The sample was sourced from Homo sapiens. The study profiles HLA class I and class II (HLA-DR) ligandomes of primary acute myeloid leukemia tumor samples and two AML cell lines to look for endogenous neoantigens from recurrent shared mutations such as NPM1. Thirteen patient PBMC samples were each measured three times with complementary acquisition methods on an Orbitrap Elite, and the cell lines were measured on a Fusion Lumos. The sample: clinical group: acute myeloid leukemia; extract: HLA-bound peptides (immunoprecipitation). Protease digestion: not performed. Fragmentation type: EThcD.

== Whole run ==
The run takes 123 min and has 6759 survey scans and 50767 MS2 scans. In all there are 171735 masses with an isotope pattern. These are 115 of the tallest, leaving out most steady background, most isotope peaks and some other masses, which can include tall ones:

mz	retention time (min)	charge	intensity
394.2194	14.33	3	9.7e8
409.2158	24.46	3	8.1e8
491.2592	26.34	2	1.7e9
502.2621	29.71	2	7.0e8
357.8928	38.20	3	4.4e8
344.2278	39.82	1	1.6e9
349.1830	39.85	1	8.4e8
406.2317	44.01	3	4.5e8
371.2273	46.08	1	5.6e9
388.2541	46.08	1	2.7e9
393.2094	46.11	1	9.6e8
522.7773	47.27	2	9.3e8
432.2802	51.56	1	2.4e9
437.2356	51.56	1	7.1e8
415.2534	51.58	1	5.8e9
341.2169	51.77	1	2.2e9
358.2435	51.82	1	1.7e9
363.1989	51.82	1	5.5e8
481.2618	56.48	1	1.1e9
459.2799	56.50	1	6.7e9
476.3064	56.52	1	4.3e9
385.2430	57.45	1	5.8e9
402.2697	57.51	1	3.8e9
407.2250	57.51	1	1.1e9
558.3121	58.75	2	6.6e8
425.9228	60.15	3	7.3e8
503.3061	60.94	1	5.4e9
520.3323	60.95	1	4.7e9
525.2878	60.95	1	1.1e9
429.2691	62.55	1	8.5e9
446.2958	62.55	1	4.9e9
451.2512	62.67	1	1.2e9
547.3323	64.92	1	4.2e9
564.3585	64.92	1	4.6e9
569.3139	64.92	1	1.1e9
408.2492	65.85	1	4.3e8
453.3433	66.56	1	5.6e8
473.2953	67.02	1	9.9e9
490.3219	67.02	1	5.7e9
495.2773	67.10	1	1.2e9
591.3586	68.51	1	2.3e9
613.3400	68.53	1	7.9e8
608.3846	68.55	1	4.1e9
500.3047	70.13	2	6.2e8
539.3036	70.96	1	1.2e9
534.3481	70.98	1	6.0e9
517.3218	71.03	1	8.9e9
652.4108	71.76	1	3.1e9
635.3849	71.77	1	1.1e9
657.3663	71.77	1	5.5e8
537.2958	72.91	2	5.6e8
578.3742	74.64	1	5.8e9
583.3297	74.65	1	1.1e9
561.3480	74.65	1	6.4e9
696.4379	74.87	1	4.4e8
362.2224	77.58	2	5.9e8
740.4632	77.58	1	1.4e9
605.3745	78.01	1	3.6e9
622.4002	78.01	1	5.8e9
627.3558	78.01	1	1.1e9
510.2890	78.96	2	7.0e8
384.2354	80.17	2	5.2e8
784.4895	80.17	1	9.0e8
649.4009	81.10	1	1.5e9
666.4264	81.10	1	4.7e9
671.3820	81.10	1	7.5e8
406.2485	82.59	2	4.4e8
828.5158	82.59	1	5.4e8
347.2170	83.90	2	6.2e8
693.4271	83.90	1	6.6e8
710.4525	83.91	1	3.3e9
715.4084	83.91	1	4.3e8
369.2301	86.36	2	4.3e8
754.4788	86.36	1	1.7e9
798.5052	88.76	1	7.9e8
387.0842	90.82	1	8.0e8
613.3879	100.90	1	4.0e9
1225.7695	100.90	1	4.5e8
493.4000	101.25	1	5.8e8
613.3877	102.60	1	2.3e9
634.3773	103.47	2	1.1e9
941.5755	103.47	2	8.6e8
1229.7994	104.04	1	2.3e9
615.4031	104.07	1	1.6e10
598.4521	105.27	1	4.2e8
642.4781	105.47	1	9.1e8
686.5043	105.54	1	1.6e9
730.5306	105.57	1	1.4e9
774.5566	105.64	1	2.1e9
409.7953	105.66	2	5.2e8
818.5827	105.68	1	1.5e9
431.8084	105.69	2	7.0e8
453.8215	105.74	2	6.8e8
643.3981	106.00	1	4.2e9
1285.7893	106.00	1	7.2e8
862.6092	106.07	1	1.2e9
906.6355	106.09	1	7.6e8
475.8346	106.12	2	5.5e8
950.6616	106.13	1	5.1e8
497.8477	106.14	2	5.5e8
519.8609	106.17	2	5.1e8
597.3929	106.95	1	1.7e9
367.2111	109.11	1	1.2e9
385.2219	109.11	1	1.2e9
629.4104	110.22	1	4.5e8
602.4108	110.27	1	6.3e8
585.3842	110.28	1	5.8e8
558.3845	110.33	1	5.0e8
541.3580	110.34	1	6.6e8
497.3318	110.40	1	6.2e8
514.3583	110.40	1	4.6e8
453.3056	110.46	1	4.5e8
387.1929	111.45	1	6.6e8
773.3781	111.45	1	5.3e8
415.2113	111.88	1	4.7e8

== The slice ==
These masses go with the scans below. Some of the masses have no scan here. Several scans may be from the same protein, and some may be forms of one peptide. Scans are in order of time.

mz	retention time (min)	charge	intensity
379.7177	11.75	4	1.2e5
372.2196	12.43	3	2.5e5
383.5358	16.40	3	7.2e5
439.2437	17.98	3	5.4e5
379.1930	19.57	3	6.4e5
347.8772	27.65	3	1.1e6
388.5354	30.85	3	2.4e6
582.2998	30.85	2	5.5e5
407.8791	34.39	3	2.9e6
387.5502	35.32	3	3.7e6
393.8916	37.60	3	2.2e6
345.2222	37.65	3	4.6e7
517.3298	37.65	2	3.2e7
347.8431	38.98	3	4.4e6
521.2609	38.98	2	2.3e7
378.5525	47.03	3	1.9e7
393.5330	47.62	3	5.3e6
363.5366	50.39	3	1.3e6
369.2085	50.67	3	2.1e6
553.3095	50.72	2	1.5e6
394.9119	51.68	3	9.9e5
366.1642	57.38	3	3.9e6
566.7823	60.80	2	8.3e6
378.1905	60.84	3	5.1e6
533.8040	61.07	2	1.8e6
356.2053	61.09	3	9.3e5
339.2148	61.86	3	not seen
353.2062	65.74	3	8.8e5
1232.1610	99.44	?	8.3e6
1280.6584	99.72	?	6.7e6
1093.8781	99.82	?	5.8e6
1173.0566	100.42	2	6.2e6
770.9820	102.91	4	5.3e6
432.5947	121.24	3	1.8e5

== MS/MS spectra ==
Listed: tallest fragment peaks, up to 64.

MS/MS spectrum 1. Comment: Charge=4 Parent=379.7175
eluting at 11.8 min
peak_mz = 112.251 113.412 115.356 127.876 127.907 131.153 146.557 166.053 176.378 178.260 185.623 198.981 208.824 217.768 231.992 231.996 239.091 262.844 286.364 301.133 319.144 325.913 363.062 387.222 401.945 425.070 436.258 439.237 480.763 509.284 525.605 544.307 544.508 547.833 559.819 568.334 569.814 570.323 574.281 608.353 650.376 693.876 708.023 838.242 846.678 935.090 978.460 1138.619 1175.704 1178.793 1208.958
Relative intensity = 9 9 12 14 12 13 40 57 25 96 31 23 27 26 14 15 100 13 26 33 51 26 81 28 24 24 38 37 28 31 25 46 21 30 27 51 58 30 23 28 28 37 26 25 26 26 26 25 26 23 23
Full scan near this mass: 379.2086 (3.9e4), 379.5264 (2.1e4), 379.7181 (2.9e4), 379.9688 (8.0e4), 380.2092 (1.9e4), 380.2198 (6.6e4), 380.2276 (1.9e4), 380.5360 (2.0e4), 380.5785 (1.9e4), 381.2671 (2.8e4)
Likeliest peptide: not identified

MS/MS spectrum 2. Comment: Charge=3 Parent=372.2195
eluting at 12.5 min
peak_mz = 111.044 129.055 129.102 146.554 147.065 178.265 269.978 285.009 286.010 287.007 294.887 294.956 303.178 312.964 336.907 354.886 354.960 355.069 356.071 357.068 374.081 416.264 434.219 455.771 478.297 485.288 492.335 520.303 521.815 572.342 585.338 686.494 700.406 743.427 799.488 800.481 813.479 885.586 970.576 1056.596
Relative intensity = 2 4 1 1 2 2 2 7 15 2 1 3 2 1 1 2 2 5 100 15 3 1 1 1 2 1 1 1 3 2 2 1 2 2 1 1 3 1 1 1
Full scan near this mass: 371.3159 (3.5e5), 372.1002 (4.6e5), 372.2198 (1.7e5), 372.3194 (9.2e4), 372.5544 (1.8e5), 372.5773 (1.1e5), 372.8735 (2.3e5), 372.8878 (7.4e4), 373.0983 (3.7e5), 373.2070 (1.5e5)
Likeliest peptide: ERLQRVRSA [strong]
From: DNA-binding protein SMUBP-2 (IGHMBP2, P38935)
Annotated peaks: 572.342 is z5, 700.406 is z6, 813.479 is z7, 485.288 is z8^2, 303.178 is c2, 416.264 is c3, 799.488 is c6, 478.297 is c7^2, 521.815 is c8^2

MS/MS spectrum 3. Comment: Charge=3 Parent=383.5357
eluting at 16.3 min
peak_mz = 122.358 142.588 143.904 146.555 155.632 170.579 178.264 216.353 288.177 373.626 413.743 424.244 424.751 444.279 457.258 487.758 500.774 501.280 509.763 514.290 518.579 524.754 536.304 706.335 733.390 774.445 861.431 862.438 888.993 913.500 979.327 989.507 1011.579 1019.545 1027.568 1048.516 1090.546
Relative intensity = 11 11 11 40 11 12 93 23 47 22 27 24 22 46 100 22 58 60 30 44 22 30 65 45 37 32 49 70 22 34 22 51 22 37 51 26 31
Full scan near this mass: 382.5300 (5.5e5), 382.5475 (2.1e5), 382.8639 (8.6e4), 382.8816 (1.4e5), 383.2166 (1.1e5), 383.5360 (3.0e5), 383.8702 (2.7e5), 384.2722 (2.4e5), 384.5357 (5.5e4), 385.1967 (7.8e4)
Likeliest peptide: NRRERPSSF [very strong]
From: Arginine/serine-rich protein PNISR (PNISR, Q8TF01)
Annotated peaks: 706.335 is z6, 862.438 is z7, 509.763 is z8^2, 288.177 is c2, 444.279 is c3, 413.743 is c6^2, 913.500 is c7, 457.258 is c7^2, 500.774 is c8^2, 861.431 is y7-NH3, 1019.545 is z8+H, 501.280 is c8^2 13C

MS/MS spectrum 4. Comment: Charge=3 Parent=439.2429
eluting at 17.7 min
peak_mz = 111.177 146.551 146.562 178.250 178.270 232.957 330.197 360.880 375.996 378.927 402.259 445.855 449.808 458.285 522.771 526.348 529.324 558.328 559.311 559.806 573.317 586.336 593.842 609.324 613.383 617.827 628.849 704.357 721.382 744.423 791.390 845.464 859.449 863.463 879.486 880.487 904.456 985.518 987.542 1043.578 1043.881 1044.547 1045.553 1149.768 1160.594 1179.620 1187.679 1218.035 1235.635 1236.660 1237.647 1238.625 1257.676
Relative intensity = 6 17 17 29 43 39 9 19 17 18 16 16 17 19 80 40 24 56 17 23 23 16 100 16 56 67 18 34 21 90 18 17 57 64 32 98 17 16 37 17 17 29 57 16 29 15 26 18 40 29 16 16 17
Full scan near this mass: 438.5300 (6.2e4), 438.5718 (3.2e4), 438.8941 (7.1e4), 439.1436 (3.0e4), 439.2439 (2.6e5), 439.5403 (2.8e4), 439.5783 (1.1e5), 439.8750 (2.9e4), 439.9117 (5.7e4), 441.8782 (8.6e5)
Likeliest peptide: VVGRPSMDKKAQ [very strong]
From: Atlastin-3 (ATL3, Q6DD88)
Annotated peaks: 904.456 is y8, 330.197 is z3, 458.285 is z4, 573.317 is z5, 704.357 is z6, 791.390 is z7, 1044.547 is z9, 522.771 is z9^2, 526.348 is c5, 613.383 is c6, 744.423 is c7, 859.449 is c8, 987.542 is c9, 558.328 is c10^2, 593.842 is c11^2, 1045.553 is z9+H

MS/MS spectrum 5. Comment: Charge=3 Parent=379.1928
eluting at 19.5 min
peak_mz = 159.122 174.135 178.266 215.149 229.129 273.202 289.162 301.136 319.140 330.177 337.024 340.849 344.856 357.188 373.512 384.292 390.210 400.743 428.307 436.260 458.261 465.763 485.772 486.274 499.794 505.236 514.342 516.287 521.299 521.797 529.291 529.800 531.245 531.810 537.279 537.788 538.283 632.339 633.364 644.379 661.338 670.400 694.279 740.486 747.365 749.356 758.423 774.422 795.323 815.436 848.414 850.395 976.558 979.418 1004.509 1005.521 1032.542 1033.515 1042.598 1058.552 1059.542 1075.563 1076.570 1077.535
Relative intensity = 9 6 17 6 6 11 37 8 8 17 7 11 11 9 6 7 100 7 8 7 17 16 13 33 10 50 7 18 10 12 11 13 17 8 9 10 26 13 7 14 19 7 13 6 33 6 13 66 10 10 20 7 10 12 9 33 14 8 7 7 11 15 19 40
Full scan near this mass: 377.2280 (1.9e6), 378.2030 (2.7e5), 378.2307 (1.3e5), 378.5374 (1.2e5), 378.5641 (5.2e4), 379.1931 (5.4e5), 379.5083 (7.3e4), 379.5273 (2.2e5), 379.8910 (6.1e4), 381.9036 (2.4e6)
Likeliest peptide: DRTDRIRTC [very strong]
From: Eukaryotic translation initiation factor 3 subunit C-like protein (EIF3CL, B5ME19) (or a close relative)
Annotated peaks: 340.849 is y8^3, 632.339 is z5, 747.365 is z6, 848.414 is z7, 1004.509 is z8, 289.162 is c2, 390.210 is c3, 505.236 is c4, 661.338 is c5, 774.422 is c6, 465.763 is c7^2, 516.287 is c8^2, 1005.521 is z8+H, 373.512 is parent-NH3^3

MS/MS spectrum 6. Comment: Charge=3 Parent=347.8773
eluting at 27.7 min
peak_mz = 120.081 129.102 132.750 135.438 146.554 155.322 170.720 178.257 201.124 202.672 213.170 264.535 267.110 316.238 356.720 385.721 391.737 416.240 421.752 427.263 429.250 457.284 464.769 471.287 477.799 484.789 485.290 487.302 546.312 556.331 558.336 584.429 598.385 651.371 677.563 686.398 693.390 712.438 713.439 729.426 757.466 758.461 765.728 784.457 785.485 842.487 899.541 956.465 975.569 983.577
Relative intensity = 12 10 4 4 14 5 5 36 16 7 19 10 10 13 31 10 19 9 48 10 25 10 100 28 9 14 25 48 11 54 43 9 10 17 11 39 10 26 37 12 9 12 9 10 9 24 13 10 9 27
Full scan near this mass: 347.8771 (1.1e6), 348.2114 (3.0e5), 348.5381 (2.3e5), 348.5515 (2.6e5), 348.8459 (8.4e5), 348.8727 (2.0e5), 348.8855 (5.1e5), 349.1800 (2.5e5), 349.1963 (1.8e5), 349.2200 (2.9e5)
Likeliest peptide: IAERAQRVV [very strong]
From: BBSome complex member BBS2 (BBS2, Q9BXC9)
Annotated peaks: 429.250 is y7^2, 464.769 is y8^2, 485.290 is z4, 556.331 is z5, 712.438 is z6, 356.720 is z6^2, 487.302 is c4, 558.336 is c5, 686.398 is c6, 842.487 is c7, 421.752 is c7^2, 471.287 is c8^2, 713.439 is z6+H

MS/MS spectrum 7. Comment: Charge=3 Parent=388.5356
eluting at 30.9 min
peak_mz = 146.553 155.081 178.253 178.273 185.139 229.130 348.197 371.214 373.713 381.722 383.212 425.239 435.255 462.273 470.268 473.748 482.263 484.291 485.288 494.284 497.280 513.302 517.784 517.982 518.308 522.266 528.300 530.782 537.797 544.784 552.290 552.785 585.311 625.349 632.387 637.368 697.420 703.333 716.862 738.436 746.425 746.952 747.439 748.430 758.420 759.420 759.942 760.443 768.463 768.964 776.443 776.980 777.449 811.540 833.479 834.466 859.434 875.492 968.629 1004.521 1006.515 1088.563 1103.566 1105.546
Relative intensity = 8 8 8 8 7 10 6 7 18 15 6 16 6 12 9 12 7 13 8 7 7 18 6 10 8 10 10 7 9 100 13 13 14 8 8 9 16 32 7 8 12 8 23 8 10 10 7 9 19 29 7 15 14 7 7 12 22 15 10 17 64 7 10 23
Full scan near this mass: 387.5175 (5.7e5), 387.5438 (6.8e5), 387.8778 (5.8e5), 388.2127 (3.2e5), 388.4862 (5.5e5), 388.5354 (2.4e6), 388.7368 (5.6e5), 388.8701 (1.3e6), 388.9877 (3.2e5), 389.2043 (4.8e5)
Likeliest peptide: EANSNAVRFR [very strong]
From: Condensin complex subunit 3 (NCAPG, Q9BPX3)
Annotated peaks: 381.722 is y6^2, 425.239 is y7^2, 482.263 is y8^2, 517.784 is y9^2, 462.273 is z3, 632.387 is z5, 746.425 is z6, 373.713 is z6^2, 703.333 is c7, 859.434 is c8, 1006.515 is c9, 473.748 is y8-NH3^2, 834.466 is z7+H

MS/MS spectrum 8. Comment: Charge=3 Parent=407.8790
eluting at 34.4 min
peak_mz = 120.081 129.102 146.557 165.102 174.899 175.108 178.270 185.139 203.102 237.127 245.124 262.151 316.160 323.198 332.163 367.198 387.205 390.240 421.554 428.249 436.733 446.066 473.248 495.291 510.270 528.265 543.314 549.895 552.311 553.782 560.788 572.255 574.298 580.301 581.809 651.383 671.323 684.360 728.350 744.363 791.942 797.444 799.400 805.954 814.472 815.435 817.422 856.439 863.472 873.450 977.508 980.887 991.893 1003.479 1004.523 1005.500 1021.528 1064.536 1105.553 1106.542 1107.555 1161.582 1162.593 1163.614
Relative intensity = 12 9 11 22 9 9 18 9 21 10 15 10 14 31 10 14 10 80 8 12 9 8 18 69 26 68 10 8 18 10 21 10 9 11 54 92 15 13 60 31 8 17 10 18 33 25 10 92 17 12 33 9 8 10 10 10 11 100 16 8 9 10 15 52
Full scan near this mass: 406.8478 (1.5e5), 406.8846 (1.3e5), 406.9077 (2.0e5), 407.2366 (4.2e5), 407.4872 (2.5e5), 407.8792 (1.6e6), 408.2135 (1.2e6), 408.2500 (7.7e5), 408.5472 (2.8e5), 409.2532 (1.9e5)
Likeliest peptide: TTFKGVDPNSR [very strong]
From: Jupiter microtubule associated homolog 1 (JPT1, Q9UK76)
Annotated peaks: 262.151 is y2, 473.248 is y4, 237.127 is y4^2, 744.363 is y7, 436.733 is y8^2, 510.270 is y9^2, 560.788 is y10^2, 572.255 is z5, 671.323 is z6, 728.350 is z7, 856.439 is z8, 203.102 is b2, 367.198 is c3, 495.291 is c4, 552.311 is c5, 651.383 is c6, 977.508 is c9, 1064.536 is c10, 245.124 is y2-NH3, 332.163 is b3-H2O, 175.108 is a2, 120.081 is imm. F

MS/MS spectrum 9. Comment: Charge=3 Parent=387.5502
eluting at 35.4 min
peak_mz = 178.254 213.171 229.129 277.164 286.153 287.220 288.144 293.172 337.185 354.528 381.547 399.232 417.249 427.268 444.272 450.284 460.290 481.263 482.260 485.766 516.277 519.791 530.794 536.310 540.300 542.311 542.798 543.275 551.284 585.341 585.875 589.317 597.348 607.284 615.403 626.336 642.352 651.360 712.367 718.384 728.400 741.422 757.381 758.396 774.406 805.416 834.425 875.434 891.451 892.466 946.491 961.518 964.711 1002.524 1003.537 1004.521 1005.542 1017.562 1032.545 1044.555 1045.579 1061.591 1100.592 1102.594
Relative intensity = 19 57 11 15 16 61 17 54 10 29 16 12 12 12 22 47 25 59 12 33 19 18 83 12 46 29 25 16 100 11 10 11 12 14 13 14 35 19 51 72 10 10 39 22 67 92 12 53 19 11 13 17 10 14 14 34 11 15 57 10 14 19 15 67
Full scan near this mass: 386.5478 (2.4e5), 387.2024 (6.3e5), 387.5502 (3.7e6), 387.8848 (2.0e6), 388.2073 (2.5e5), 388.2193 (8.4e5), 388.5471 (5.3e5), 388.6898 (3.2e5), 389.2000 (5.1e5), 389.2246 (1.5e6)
Likeliest peptide: LRYMHSRVV [very strong]
From: ATP-binding cassette sub-family D member 1 (ABCD1, P33897)
Annotated peaks: 460.290 is y4, 597.348 is y5, 891.451 is y7, 444.272 is z4, 712.367 is z6, 875.434 is z7, 516.277 is z8^2, 287.220 is c2, 450.284 is c3, 718.384 is c5, 805.416 is c6, 961.518 is c7, 481.263 is c7^2, 530.794 is c8^2, 1032.545 is z8+H, 381.547 is parent-H2O^3

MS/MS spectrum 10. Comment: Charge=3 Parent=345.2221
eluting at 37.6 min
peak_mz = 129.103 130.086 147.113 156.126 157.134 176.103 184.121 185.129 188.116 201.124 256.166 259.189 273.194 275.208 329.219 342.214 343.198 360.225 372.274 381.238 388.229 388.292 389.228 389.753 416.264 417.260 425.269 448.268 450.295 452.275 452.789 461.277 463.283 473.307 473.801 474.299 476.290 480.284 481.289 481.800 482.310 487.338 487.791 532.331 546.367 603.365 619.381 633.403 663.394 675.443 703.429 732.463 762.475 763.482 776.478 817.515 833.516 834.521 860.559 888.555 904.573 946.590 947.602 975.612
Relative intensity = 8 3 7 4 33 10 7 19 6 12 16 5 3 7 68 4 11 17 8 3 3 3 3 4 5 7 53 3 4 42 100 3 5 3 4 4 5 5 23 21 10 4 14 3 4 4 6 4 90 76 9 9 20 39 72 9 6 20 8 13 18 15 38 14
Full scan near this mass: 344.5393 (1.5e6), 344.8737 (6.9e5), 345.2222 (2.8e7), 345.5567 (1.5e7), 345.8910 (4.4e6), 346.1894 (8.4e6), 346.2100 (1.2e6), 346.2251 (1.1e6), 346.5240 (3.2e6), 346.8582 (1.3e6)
Likeliest peptide: ALASRFLKK [very strong]
From: Eukaryotic translation initiation factor 3 subunit C-like protein (EIF3CL, B5ME19) (or a close relative)
Annotated peaks: 147.113 is y1, 275.208 is y2, 388.292 is y3, 389.753 is y6^2, 425.269 is y7^2, 259.189 is z2, 372.274 is z3, 675.443 is z5, 762.475 is z6, 833.516 is z7, 417.260 is z7^2, 946.590 is z8, 473.801 is z8^2, 185.129 is b2, 256.166 is b3, 343.198 is b4, 273.194 is c3, 360.225 is c4, 663.394 is c6, 776.478 is c7, 904.573 is c8, 452.789 is c8^2, 129.103 is y1-H2O, 130.086 is y1-NH3, 381.238 is y6-NH3^2, 416.264 is y7-H2O^2, 763.482 is z6+H, 834.521 is z7+H, 947.602 is z8+H, 481.289 is b5-H2O, 157.134 is a2, 474.299 is z8^2 13C

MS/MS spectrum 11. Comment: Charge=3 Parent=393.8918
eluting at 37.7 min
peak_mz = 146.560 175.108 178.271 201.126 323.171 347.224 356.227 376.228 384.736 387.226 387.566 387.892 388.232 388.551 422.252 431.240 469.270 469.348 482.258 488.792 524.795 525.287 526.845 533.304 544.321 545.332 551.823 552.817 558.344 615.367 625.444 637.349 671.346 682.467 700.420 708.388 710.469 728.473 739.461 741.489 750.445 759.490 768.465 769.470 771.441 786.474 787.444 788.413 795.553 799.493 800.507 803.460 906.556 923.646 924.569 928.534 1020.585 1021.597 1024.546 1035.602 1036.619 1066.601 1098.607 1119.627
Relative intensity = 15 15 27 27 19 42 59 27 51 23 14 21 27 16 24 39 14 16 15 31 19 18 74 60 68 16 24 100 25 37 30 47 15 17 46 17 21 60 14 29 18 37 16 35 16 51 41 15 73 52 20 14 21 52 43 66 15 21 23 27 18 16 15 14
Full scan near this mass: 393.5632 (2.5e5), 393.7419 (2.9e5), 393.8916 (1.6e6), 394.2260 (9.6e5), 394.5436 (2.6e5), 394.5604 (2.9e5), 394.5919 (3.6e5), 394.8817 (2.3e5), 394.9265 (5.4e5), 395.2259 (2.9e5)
Likeliest peptide: EQRLRVEHL [very strong]
From: IQ motif and SEC7 domain-containing protein 1 (IQSEC1, Q6DN90)
Annotated peaks: 637.349 is z5, 750.445 is z6, 906.556 is z7, 524.795 is b8^2, 431.240 is c3, 544.321 is c4, 700.420 is c5, 799.493 is c6, 928.534 is c7, 533.304 is c8^2, 387.892 is parent-H2O^3

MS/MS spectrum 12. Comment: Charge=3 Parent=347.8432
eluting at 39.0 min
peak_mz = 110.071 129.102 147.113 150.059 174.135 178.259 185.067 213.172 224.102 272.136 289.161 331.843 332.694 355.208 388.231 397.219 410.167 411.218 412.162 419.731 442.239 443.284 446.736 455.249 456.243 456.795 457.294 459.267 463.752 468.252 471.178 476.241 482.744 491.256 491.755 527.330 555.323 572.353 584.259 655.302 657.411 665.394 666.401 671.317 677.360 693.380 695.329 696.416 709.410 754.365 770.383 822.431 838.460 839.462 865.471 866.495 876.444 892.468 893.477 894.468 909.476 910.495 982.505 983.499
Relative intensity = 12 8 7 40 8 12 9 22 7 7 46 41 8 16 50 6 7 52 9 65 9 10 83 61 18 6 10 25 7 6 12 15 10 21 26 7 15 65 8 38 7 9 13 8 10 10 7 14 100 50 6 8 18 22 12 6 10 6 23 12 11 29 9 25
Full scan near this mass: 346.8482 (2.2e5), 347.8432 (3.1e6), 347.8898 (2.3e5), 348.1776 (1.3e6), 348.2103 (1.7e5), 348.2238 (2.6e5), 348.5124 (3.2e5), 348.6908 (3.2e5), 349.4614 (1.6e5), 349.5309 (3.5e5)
Likeliest peptide: DRVAIHEAM [very strong]
From: DNA replication licensing factor MCM5 (MCM5, P33992)
Annotated peaks: 150.059 is y1, 671.317 is y6, 770.383 is y7, 463.752 is y8^2, 471.178 is z4, 584.259 is z5, 655.302 is z6, 754.365 is z7, 272.136 is b2, 442.239 is b4, 555.323 is b5, 411.218 is b7^2, 892.468 is b8, 446.736 is b8^2, 289.161 is c2, 388.231 is c3, 459.267 is c4, 572.353 is c5, 709.410 is c6, 355.208 is c6^2, 838.460 is c7, 419.731 is c7^2, 909.476 is c8, 455.249 is c8^2, 527.330 is a5, 110.071 is imm. H

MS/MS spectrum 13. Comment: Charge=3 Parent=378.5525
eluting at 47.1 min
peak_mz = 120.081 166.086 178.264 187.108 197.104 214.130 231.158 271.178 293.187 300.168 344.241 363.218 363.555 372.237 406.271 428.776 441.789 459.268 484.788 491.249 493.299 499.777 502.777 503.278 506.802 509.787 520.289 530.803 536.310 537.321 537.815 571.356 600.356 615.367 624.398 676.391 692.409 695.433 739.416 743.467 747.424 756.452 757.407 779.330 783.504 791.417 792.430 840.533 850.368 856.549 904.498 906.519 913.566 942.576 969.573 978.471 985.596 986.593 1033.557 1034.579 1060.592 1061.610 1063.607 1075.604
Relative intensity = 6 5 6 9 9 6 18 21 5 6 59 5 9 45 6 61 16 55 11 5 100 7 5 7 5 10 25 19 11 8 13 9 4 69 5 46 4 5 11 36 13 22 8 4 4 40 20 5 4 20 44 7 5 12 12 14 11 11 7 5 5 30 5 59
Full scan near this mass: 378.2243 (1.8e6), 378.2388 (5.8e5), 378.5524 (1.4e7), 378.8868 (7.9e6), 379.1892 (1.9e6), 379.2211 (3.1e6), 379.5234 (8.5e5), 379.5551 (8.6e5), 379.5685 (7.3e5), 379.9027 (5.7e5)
Likeliest peptide: GRLDRKIEF [moderate]; or GRIDRKIEF [very weak]
The sequence fits with Ile and with Leu.
From: 26S proteasome regulatory subunit 6A (PSMC3, P17980) (or a close relative)
Annotated peaks, taking the likeliest candidate: 166.086 is y1, 536.310 is y4, 692.409 is y5, 520.289 is z4, 676.391 is z5, 791.417 is z6, 904.498 is z7, 1060.592 is z8, 530.803 is z8^2, 214.130 is b2, 484.788 is b8^2, 231.158 is c2, 344.241 is c3, 459.268 is c4, 615.367 is c5, 743.467 is c6, 372.237 is c6^2, 856.549 is c7, 428.776 is c7^2, 985.596 is c8, 493.299 is c8^2, 792.430 is z6+H, 1061.610 is z8+H, 197.104 is b2-NH3, 120.081 is imm. F, 986.593 is c8 13C

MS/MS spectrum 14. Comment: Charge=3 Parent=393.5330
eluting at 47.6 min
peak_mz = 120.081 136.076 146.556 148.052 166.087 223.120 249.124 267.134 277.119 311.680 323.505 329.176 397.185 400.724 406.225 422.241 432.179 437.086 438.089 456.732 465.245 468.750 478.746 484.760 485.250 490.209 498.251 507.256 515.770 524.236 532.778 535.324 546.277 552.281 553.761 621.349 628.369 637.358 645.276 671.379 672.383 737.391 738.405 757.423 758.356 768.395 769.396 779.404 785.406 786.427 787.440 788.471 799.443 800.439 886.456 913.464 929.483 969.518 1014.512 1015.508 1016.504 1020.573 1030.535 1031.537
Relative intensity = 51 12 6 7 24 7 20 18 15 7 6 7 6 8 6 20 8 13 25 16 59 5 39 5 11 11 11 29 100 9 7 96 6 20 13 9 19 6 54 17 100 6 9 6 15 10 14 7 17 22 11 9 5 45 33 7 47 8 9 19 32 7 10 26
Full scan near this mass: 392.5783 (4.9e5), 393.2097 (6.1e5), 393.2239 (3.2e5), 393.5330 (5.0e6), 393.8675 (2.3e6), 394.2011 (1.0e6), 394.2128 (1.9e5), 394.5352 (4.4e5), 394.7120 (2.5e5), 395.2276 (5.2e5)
Likeliest peptide: FEKIHQETF [very strong]
From: Splicing factor 3B subunit 3 (SF3B3, Q15393)
Annotated peaks: 166.087 is y1, 267.134 is y2, 524.236 is y4, 645.276 is z5, 758.356 is z6, 886.456 is z7, 277.119 is b2, 456.732 is b7^2, 507.256 is b8^2, 422.241 is c3, 535.324 is c4, 672.383 is c5, 800.439 is c6, 400.724 is c6^2, 929.483 is c7, 465.245 is c7^2, 1030.535 is c8, 515.770 is c8^2, 1016.504 is z8+H, 498.251 is b8-H2O^2, 671.379 is c5-H, 249.124 is a2, 120.081 is imm. F

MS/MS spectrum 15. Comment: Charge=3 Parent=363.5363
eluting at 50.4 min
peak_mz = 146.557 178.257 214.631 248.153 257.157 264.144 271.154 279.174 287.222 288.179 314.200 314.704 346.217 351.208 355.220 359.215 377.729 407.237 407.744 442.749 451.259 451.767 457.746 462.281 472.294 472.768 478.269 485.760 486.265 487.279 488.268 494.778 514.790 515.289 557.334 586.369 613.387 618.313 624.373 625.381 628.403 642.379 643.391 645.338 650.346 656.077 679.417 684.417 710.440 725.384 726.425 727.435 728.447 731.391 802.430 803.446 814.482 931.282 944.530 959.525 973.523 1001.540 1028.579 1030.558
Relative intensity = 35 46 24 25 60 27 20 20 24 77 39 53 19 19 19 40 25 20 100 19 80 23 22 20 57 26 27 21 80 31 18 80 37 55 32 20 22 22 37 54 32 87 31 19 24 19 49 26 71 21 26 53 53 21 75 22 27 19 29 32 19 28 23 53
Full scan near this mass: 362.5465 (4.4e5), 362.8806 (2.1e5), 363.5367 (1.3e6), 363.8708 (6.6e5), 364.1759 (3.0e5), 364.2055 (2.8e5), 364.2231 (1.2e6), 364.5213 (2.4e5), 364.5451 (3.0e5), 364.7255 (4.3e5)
Likeliest peptide: NRALRWSSV [very strong]
From: TAF6-like RNA polymerase II p300/CBP-associated factor-associated factor 65 kDa subunit 6L (TAF6L, Q9Y6J9)
Annotated peaks: 618.313 is z5, 731.391 is z6, 802.430 is z7, 271.154 is b2, 442.749 is b7^2, 486.265 is b8^2, 288.179 is c2, 359.215 is c3, 472.294 is c4, 628.403 is c5, 314.704 is c5^2, 814.482 is c6, 407.744 is c6^2, 451.259 is c7^2, 494.778 is c8^2, 803.446 is z7+H, 314.200 is a3

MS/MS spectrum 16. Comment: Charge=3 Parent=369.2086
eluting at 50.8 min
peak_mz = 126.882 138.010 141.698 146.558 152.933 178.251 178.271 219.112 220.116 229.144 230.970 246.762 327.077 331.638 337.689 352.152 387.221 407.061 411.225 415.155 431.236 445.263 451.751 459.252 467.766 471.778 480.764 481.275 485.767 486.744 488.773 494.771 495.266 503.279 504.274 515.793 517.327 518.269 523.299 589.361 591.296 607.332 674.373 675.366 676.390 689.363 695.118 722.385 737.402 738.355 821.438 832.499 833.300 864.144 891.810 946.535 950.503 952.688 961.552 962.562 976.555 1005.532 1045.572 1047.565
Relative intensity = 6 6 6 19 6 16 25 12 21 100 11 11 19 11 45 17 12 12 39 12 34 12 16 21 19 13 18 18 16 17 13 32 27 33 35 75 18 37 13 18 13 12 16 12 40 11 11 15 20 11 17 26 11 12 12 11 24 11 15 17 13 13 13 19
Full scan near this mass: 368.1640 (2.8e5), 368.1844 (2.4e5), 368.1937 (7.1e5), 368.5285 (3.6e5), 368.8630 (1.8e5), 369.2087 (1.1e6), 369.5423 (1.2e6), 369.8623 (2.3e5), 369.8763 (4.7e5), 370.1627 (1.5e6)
Likeliest peptide: EQRSRFLAV [very strong]
From: Splicing factor 3B subunit 3 (SF3B3, Q15393)
Annotated peaks: 976.555 is y8, 589.361 is z5, 676.390 is z6, 832.499 is z7, 459.252 is b7^2, 494.771 is b8^2, 431.236 is c3, 518.269 is c4, 674.373 is c5, 337.689 is c5^2, 821.438 is c6, 411.225 is c6^2, 467.766 is c7^2, 503.279 is c8^2, 485.767 is b8-H2O^2

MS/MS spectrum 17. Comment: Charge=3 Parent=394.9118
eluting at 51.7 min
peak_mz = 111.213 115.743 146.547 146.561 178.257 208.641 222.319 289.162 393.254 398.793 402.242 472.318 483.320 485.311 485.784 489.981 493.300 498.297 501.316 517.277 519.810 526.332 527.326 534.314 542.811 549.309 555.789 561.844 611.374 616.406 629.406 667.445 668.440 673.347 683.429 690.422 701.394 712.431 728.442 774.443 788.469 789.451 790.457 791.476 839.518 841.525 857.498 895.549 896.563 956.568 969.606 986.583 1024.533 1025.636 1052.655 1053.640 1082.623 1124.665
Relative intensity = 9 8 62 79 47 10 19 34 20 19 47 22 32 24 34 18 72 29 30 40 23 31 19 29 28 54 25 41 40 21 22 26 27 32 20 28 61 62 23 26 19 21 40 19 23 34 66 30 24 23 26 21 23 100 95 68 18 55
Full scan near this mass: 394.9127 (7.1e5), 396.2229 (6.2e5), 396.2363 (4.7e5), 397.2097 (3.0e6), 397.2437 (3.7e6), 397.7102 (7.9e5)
Likeliest peptide: DIILTLPKNR [strong]
From: Probable ATP-dependent RNA helicase DDX6 (DDX6, P26196)
Annotated peaks: 289.162 is y2, 728.442 is y6, 841.525 is y7, 498.297 is z4, 611.374 is z5, 712.431 is z6, 526.332 is z9^2, 472.318 is c4, 1025.636 is c9

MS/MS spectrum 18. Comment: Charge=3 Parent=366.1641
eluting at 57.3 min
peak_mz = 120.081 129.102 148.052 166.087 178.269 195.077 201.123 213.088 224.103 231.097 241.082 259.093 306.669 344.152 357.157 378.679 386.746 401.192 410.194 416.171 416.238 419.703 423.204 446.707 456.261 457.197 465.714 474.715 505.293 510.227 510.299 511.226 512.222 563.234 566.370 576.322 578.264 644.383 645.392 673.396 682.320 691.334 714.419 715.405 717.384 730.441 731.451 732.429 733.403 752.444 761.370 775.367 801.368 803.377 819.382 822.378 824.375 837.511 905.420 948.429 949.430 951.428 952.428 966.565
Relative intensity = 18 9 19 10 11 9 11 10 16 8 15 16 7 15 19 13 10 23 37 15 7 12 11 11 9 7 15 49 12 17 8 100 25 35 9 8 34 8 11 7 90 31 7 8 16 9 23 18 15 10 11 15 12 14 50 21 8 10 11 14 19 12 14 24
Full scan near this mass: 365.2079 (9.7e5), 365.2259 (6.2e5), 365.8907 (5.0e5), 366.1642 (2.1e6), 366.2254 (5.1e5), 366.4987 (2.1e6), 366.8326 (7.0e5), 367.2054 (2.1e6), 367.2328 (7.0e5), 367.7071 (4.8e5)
Likeliest peptide: EEMKFHEF [very strong]
From: Hypoxia-inducible factor 1-alpha inhibitor (HIF1AN, Q9NWT6)
Annotated peaks: 166.087 is y1, 419.703 is y6^2, 416.171 is z3, 563.234 is z4, 691.334 is z5, 822.378 is z6, 951.428 is z7, 259.093 is b2, 682.320 is c5, 819.382 is c6, 410.194 is c6^2, 948.429 is c7, 474.715 is c7^2, 949.430 is y7-H2O, 952.428 is z7+H, 241.082 is b2-H2O, 457.197 is b7-H2O^2, 231.097 is a2, 120.081 is imm. F

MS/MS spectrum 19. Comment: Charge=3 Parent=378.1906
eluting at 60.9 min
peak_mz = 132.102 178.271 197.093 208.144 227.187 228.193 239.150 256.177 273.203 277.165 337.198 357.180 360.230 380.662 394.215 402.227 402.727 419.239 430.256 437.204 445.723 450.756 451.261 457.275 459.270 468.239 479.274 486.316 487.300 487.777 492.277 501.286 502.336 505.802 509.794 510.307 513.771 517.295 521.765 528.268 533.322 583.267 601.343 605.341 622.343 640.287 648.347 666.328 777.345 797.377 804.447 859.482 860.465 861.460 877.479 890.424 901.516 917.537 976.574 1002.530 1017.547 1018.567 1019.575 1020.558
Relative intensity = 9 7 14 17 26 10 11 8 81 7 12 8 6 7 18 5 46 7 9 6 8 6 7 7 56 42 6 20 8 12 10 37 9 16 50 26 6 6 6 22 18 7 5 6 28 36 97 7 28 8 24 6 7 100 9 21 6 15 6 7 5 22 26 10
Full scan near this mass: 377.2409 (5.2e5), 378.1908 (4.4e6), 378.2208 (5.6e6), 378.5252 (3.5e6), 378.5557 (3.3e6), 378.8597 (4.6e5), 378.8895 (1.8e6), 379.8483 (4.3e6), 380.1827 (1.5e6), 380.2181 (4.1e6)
Likeliest peptide: YRMDGHIQL [very strong]
From: BBSome complex member BBS2 (BBS2, Q9BXC9)
Annotated peaks: 132.102 is y1, 510.307 is y4, 666.328 is z6, 797.377 is z7, 380.662 is b6^2, 437.204 is b7^2, 337.198 is c2, 468.239 is c3, 583.267 is c4, 640.287 is c5, 777.345 is c6, 890.424 is c7, 445.723 is c7^2

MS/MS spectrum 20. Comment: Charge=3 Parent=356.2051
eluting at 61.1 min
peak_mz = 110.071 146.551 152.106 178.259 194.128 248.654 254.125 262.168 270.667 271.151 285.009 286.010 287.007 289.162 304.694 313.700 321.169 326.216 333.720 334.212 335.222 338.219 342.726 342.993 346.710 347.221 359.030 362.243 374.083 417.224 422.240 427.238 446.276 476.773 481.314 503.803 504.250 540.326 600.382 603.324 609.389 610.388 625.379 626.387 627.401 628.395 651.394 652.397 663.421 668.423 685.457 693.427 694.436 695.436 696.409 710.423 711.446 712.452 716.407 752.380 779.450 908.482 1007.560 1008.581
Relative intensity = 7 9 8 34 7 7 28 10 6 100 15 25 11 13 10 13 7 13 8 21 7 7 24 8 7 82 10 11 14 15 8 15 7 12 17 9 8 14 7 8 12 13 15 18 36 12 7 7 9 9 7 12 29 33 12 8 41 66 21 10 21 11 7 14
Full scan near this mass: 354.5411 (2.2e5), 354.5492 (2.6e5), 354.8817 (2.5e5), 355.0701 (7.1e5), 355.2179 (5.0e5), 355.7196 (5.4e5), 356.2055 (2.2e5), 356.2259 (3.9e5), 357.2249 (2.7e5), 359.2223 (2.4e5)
Likeliest peptide: DRQSVLHVL [very strong]
From: NFX1-type zinc finger-containing protein 1 (ZNFX1, Q9P2E3)
Annotated peaks: 481.314 is y4, 334.212 is y6^2, 651.394 is z6, 779.450 is z7, 289.162 is c2, 417.224 is c3, 504.250 is c4, 603.324 is c5, 716.407 is c6, 427.238 is c7^2, 476.773 is c8^2, 254.125 is b2-H2O, 110.071 is imm. H

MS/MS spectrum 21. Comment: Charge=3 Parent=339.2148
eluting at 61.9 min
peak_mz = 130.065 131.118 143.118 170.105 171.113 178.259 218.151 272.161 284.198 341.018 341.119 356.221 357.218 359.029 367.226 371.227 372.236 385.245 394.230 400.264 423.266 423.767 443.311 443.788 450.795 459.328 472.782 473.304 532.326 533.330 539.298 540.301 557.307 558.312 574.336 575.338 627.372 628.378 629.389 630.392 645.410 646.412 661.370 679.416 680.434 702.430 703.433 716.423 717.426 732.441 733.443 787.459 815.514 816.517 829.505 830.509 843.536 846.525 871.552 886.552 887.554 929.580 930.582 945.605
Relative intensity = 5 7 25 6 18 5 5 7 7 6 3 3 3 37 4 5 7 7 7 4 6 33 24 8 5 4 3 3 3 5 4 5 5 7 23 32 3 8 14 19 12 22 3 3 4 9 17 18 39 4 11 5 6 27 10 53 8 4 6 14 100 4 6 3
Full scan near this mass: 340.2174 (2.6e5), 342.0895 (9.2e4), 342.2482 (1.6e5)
Likeliest peptide: AVLSWKLAK [very strong]
From: Small integral membrane protein 15 (SMIM15, Q7Z3B0)
Annotated peaks: 218.151 is y2, 459.328 is y4, 645.410 is y5, 732.441 is y6, 423.266 is y7^2, 443.311 is z4, 629.389 is z5, 716.423 is z6, 829.505 is z7, 171.113 is b2, 284.198 is b3, 371.227 is b4, 557.307 is b5, 574.336 is c5, 702.430 is c6, 815.514 is c7, 886.552 is c8, 628.378 is y5-NH3, 717.426 is z6+H, 830.509 is z7+H, 929.580 is z8+H, 539.298 is b5-H2O, 143.118 is a2

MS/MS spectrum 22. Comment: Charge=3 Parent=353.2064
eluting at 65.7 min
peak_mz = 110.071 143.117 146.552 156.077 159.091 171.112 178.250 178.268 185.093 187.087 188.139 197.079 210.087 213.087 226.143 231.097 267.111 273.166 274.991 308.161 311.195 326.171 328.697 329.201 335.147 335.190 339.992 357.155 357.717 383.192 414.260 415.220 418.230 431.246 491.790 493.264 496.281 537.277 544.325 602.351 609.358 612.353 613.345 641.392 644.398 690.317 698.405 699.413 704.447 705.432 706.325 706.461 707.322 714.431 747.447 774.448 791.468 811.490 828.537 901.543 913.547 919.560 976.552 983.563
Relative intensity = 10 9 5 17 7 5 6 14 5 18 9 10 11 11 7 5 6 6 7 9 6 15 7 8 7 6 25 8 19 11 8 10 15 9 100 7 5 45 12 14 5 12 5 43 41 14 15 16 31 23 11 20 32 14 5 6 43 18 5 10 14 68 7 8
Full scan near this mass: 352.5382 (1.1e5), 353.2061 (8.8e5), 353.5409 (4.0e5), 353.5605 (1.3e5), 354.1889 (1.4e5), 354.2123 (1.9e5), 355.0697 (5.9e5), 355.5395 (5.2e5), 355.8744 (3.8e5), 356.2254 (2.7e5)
Likeliest peptide: ETIGIIFKH [very strong]
From: Phosphatidylinositol 4,5-bisphosphate 3-kinase catalytic subunit gamma isoform (PIK3CG, P48736)
Annotated peaks: 156.077 is y1, 431.246 is y3, 544.325 is y4, 714.431 is y6, 357.717 is y6^2, 414.260 is y7^2, 415.220 is z3, 641.392 is z5, 698.405 is z6, 811.490 is z7, 231.097 is b2, 774.448 is b7, 418.230 is c4, 644.398 is c6, 791.468 is c7, 919.560 is c8, 913.547 is z8+H, 213.087 is b2-H2O, 326.171 is b3-H2O, 383.192 is b4-H2O, 496.281 is b5-H2O, 609.358 is b6-H2O, 143.117 is internal IG-CO, 171.112 is internal IG, 110.071 is imm. H

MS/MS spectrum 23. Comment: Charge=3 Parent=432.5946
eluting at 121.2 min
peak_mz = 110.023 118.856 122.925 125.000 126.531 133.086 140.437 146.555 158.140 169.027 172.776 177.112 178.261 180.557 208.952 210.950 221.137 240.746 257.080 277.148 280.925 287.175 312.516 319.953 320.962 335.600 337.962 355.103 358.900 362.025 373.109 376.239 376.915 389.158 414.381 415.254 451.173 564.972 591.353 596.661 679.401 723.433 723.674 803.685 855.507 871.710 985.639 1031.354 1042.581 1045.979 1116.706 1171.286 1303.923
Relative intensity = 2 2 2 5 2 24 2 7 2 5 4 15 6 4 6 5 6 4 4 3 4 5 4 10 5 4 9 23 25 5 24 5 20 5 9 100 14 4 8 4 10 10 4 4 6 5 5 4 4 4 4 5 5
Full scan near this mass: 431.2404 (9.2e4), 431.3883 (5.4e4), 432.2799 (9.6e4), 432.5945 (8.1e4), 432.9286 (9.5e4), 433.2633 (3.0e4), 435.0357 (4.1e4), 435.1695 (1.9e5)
Likeliest peptide: no peptide assigned

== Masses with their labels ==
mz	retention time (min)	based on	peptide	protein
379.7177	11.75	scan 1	not assigned	-
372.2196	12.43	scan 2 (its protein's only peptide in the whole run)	ERLQRVRSA	IGHMBP2 (rests on one peptide)
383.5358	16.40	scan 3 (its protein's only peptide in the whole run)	NRRERPSSF	PNISR (rests on one peptide)
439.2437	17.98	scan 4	VVGRPSMDKKAQ	ATL3
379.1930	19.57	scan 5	DRTDRIRTC	EIF3CL (or a close relative)
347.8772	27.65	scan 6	IAERAQRVV	BBS2
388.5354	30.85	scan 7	EANSNAVRFR	NCAPG
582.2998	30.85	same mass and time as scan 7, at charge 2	EANSNAVRFR	NCAPG
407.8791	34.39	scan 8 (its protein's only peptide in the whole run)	TTFKGVDPNSR	JPT1 (rests on one peptide)
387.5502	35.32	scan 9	LRYMHSRVV	ABCD1
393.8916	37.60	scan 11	EQRLRVEHL	IQSEC1
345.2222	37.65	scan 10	ALASRFLKK	EIF3CL (or a close relative)
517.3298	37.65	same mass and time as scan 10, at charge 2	ALASRFLKK	EIF3CL (or a close relative)
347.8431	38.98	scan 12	DRVAIHEAM	MCM5
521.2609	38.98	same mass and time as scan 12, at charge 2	DRVAIHEAM	MCM5
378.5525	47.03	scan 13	GRLDRKIEF (I or L uncertain)	PSMC3 (or a close relative)
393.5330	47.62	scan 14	FEKIHQETF	SF3B3
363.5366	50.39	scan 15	NRALRWSSV	TAF6L
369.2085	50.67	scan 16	EQRSRFLAV	SF3B3
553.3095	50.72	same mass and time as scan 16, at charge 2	EQRSRFLAV	SF3B3
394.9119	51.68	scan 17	DIILTLPKNR	DDX6
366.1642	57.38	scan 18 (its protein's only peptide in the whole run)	EEMKFHEF	HIF1AN (rests on one peptide)
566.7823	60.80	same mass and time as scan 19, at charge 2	YRMDGHIQL	BBS2
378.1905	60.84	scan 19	YRMDGHIQL	BBS2
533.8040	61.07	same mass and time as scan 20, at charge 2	DRQSVLHVL	ZNFX1
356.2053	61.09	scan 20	DRQSVLHVL	ZNFX1
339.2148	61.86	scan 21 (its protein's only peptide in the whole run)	AVLSWKLAK	SMIM15 (rests on one peptide)
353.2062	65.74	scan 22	ETIGIIFKH	PIK3CG
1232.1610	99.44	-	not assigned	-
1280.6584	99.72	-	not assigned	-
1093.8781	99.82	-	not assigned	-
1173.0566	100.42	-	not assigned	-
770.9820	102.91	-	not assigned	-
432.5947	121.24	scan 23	not assigned	-

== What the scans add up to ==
- Scans 5 and 10: 2 peptides of Eukaryotic translation initiation factor 3 subunit C-like protein (EIF3CL, B5ME19). These scans cover residues 251-259 and 560-568 of its 914 residues. Each could also come from a close relative.
- Scans 6 and 19: 2 peptides of BBSome complex member BBS2 (BBS2, Q9BXC9). These scans cover residues 297-305 and 503-511 of its 721 residues.
- Scans 14 and 16: 2 peptides of Splicing factor 3B subunit 3 (SF3B3, Q15393). These scans cover residues 99-107 and 599-607 of its 1217 residues.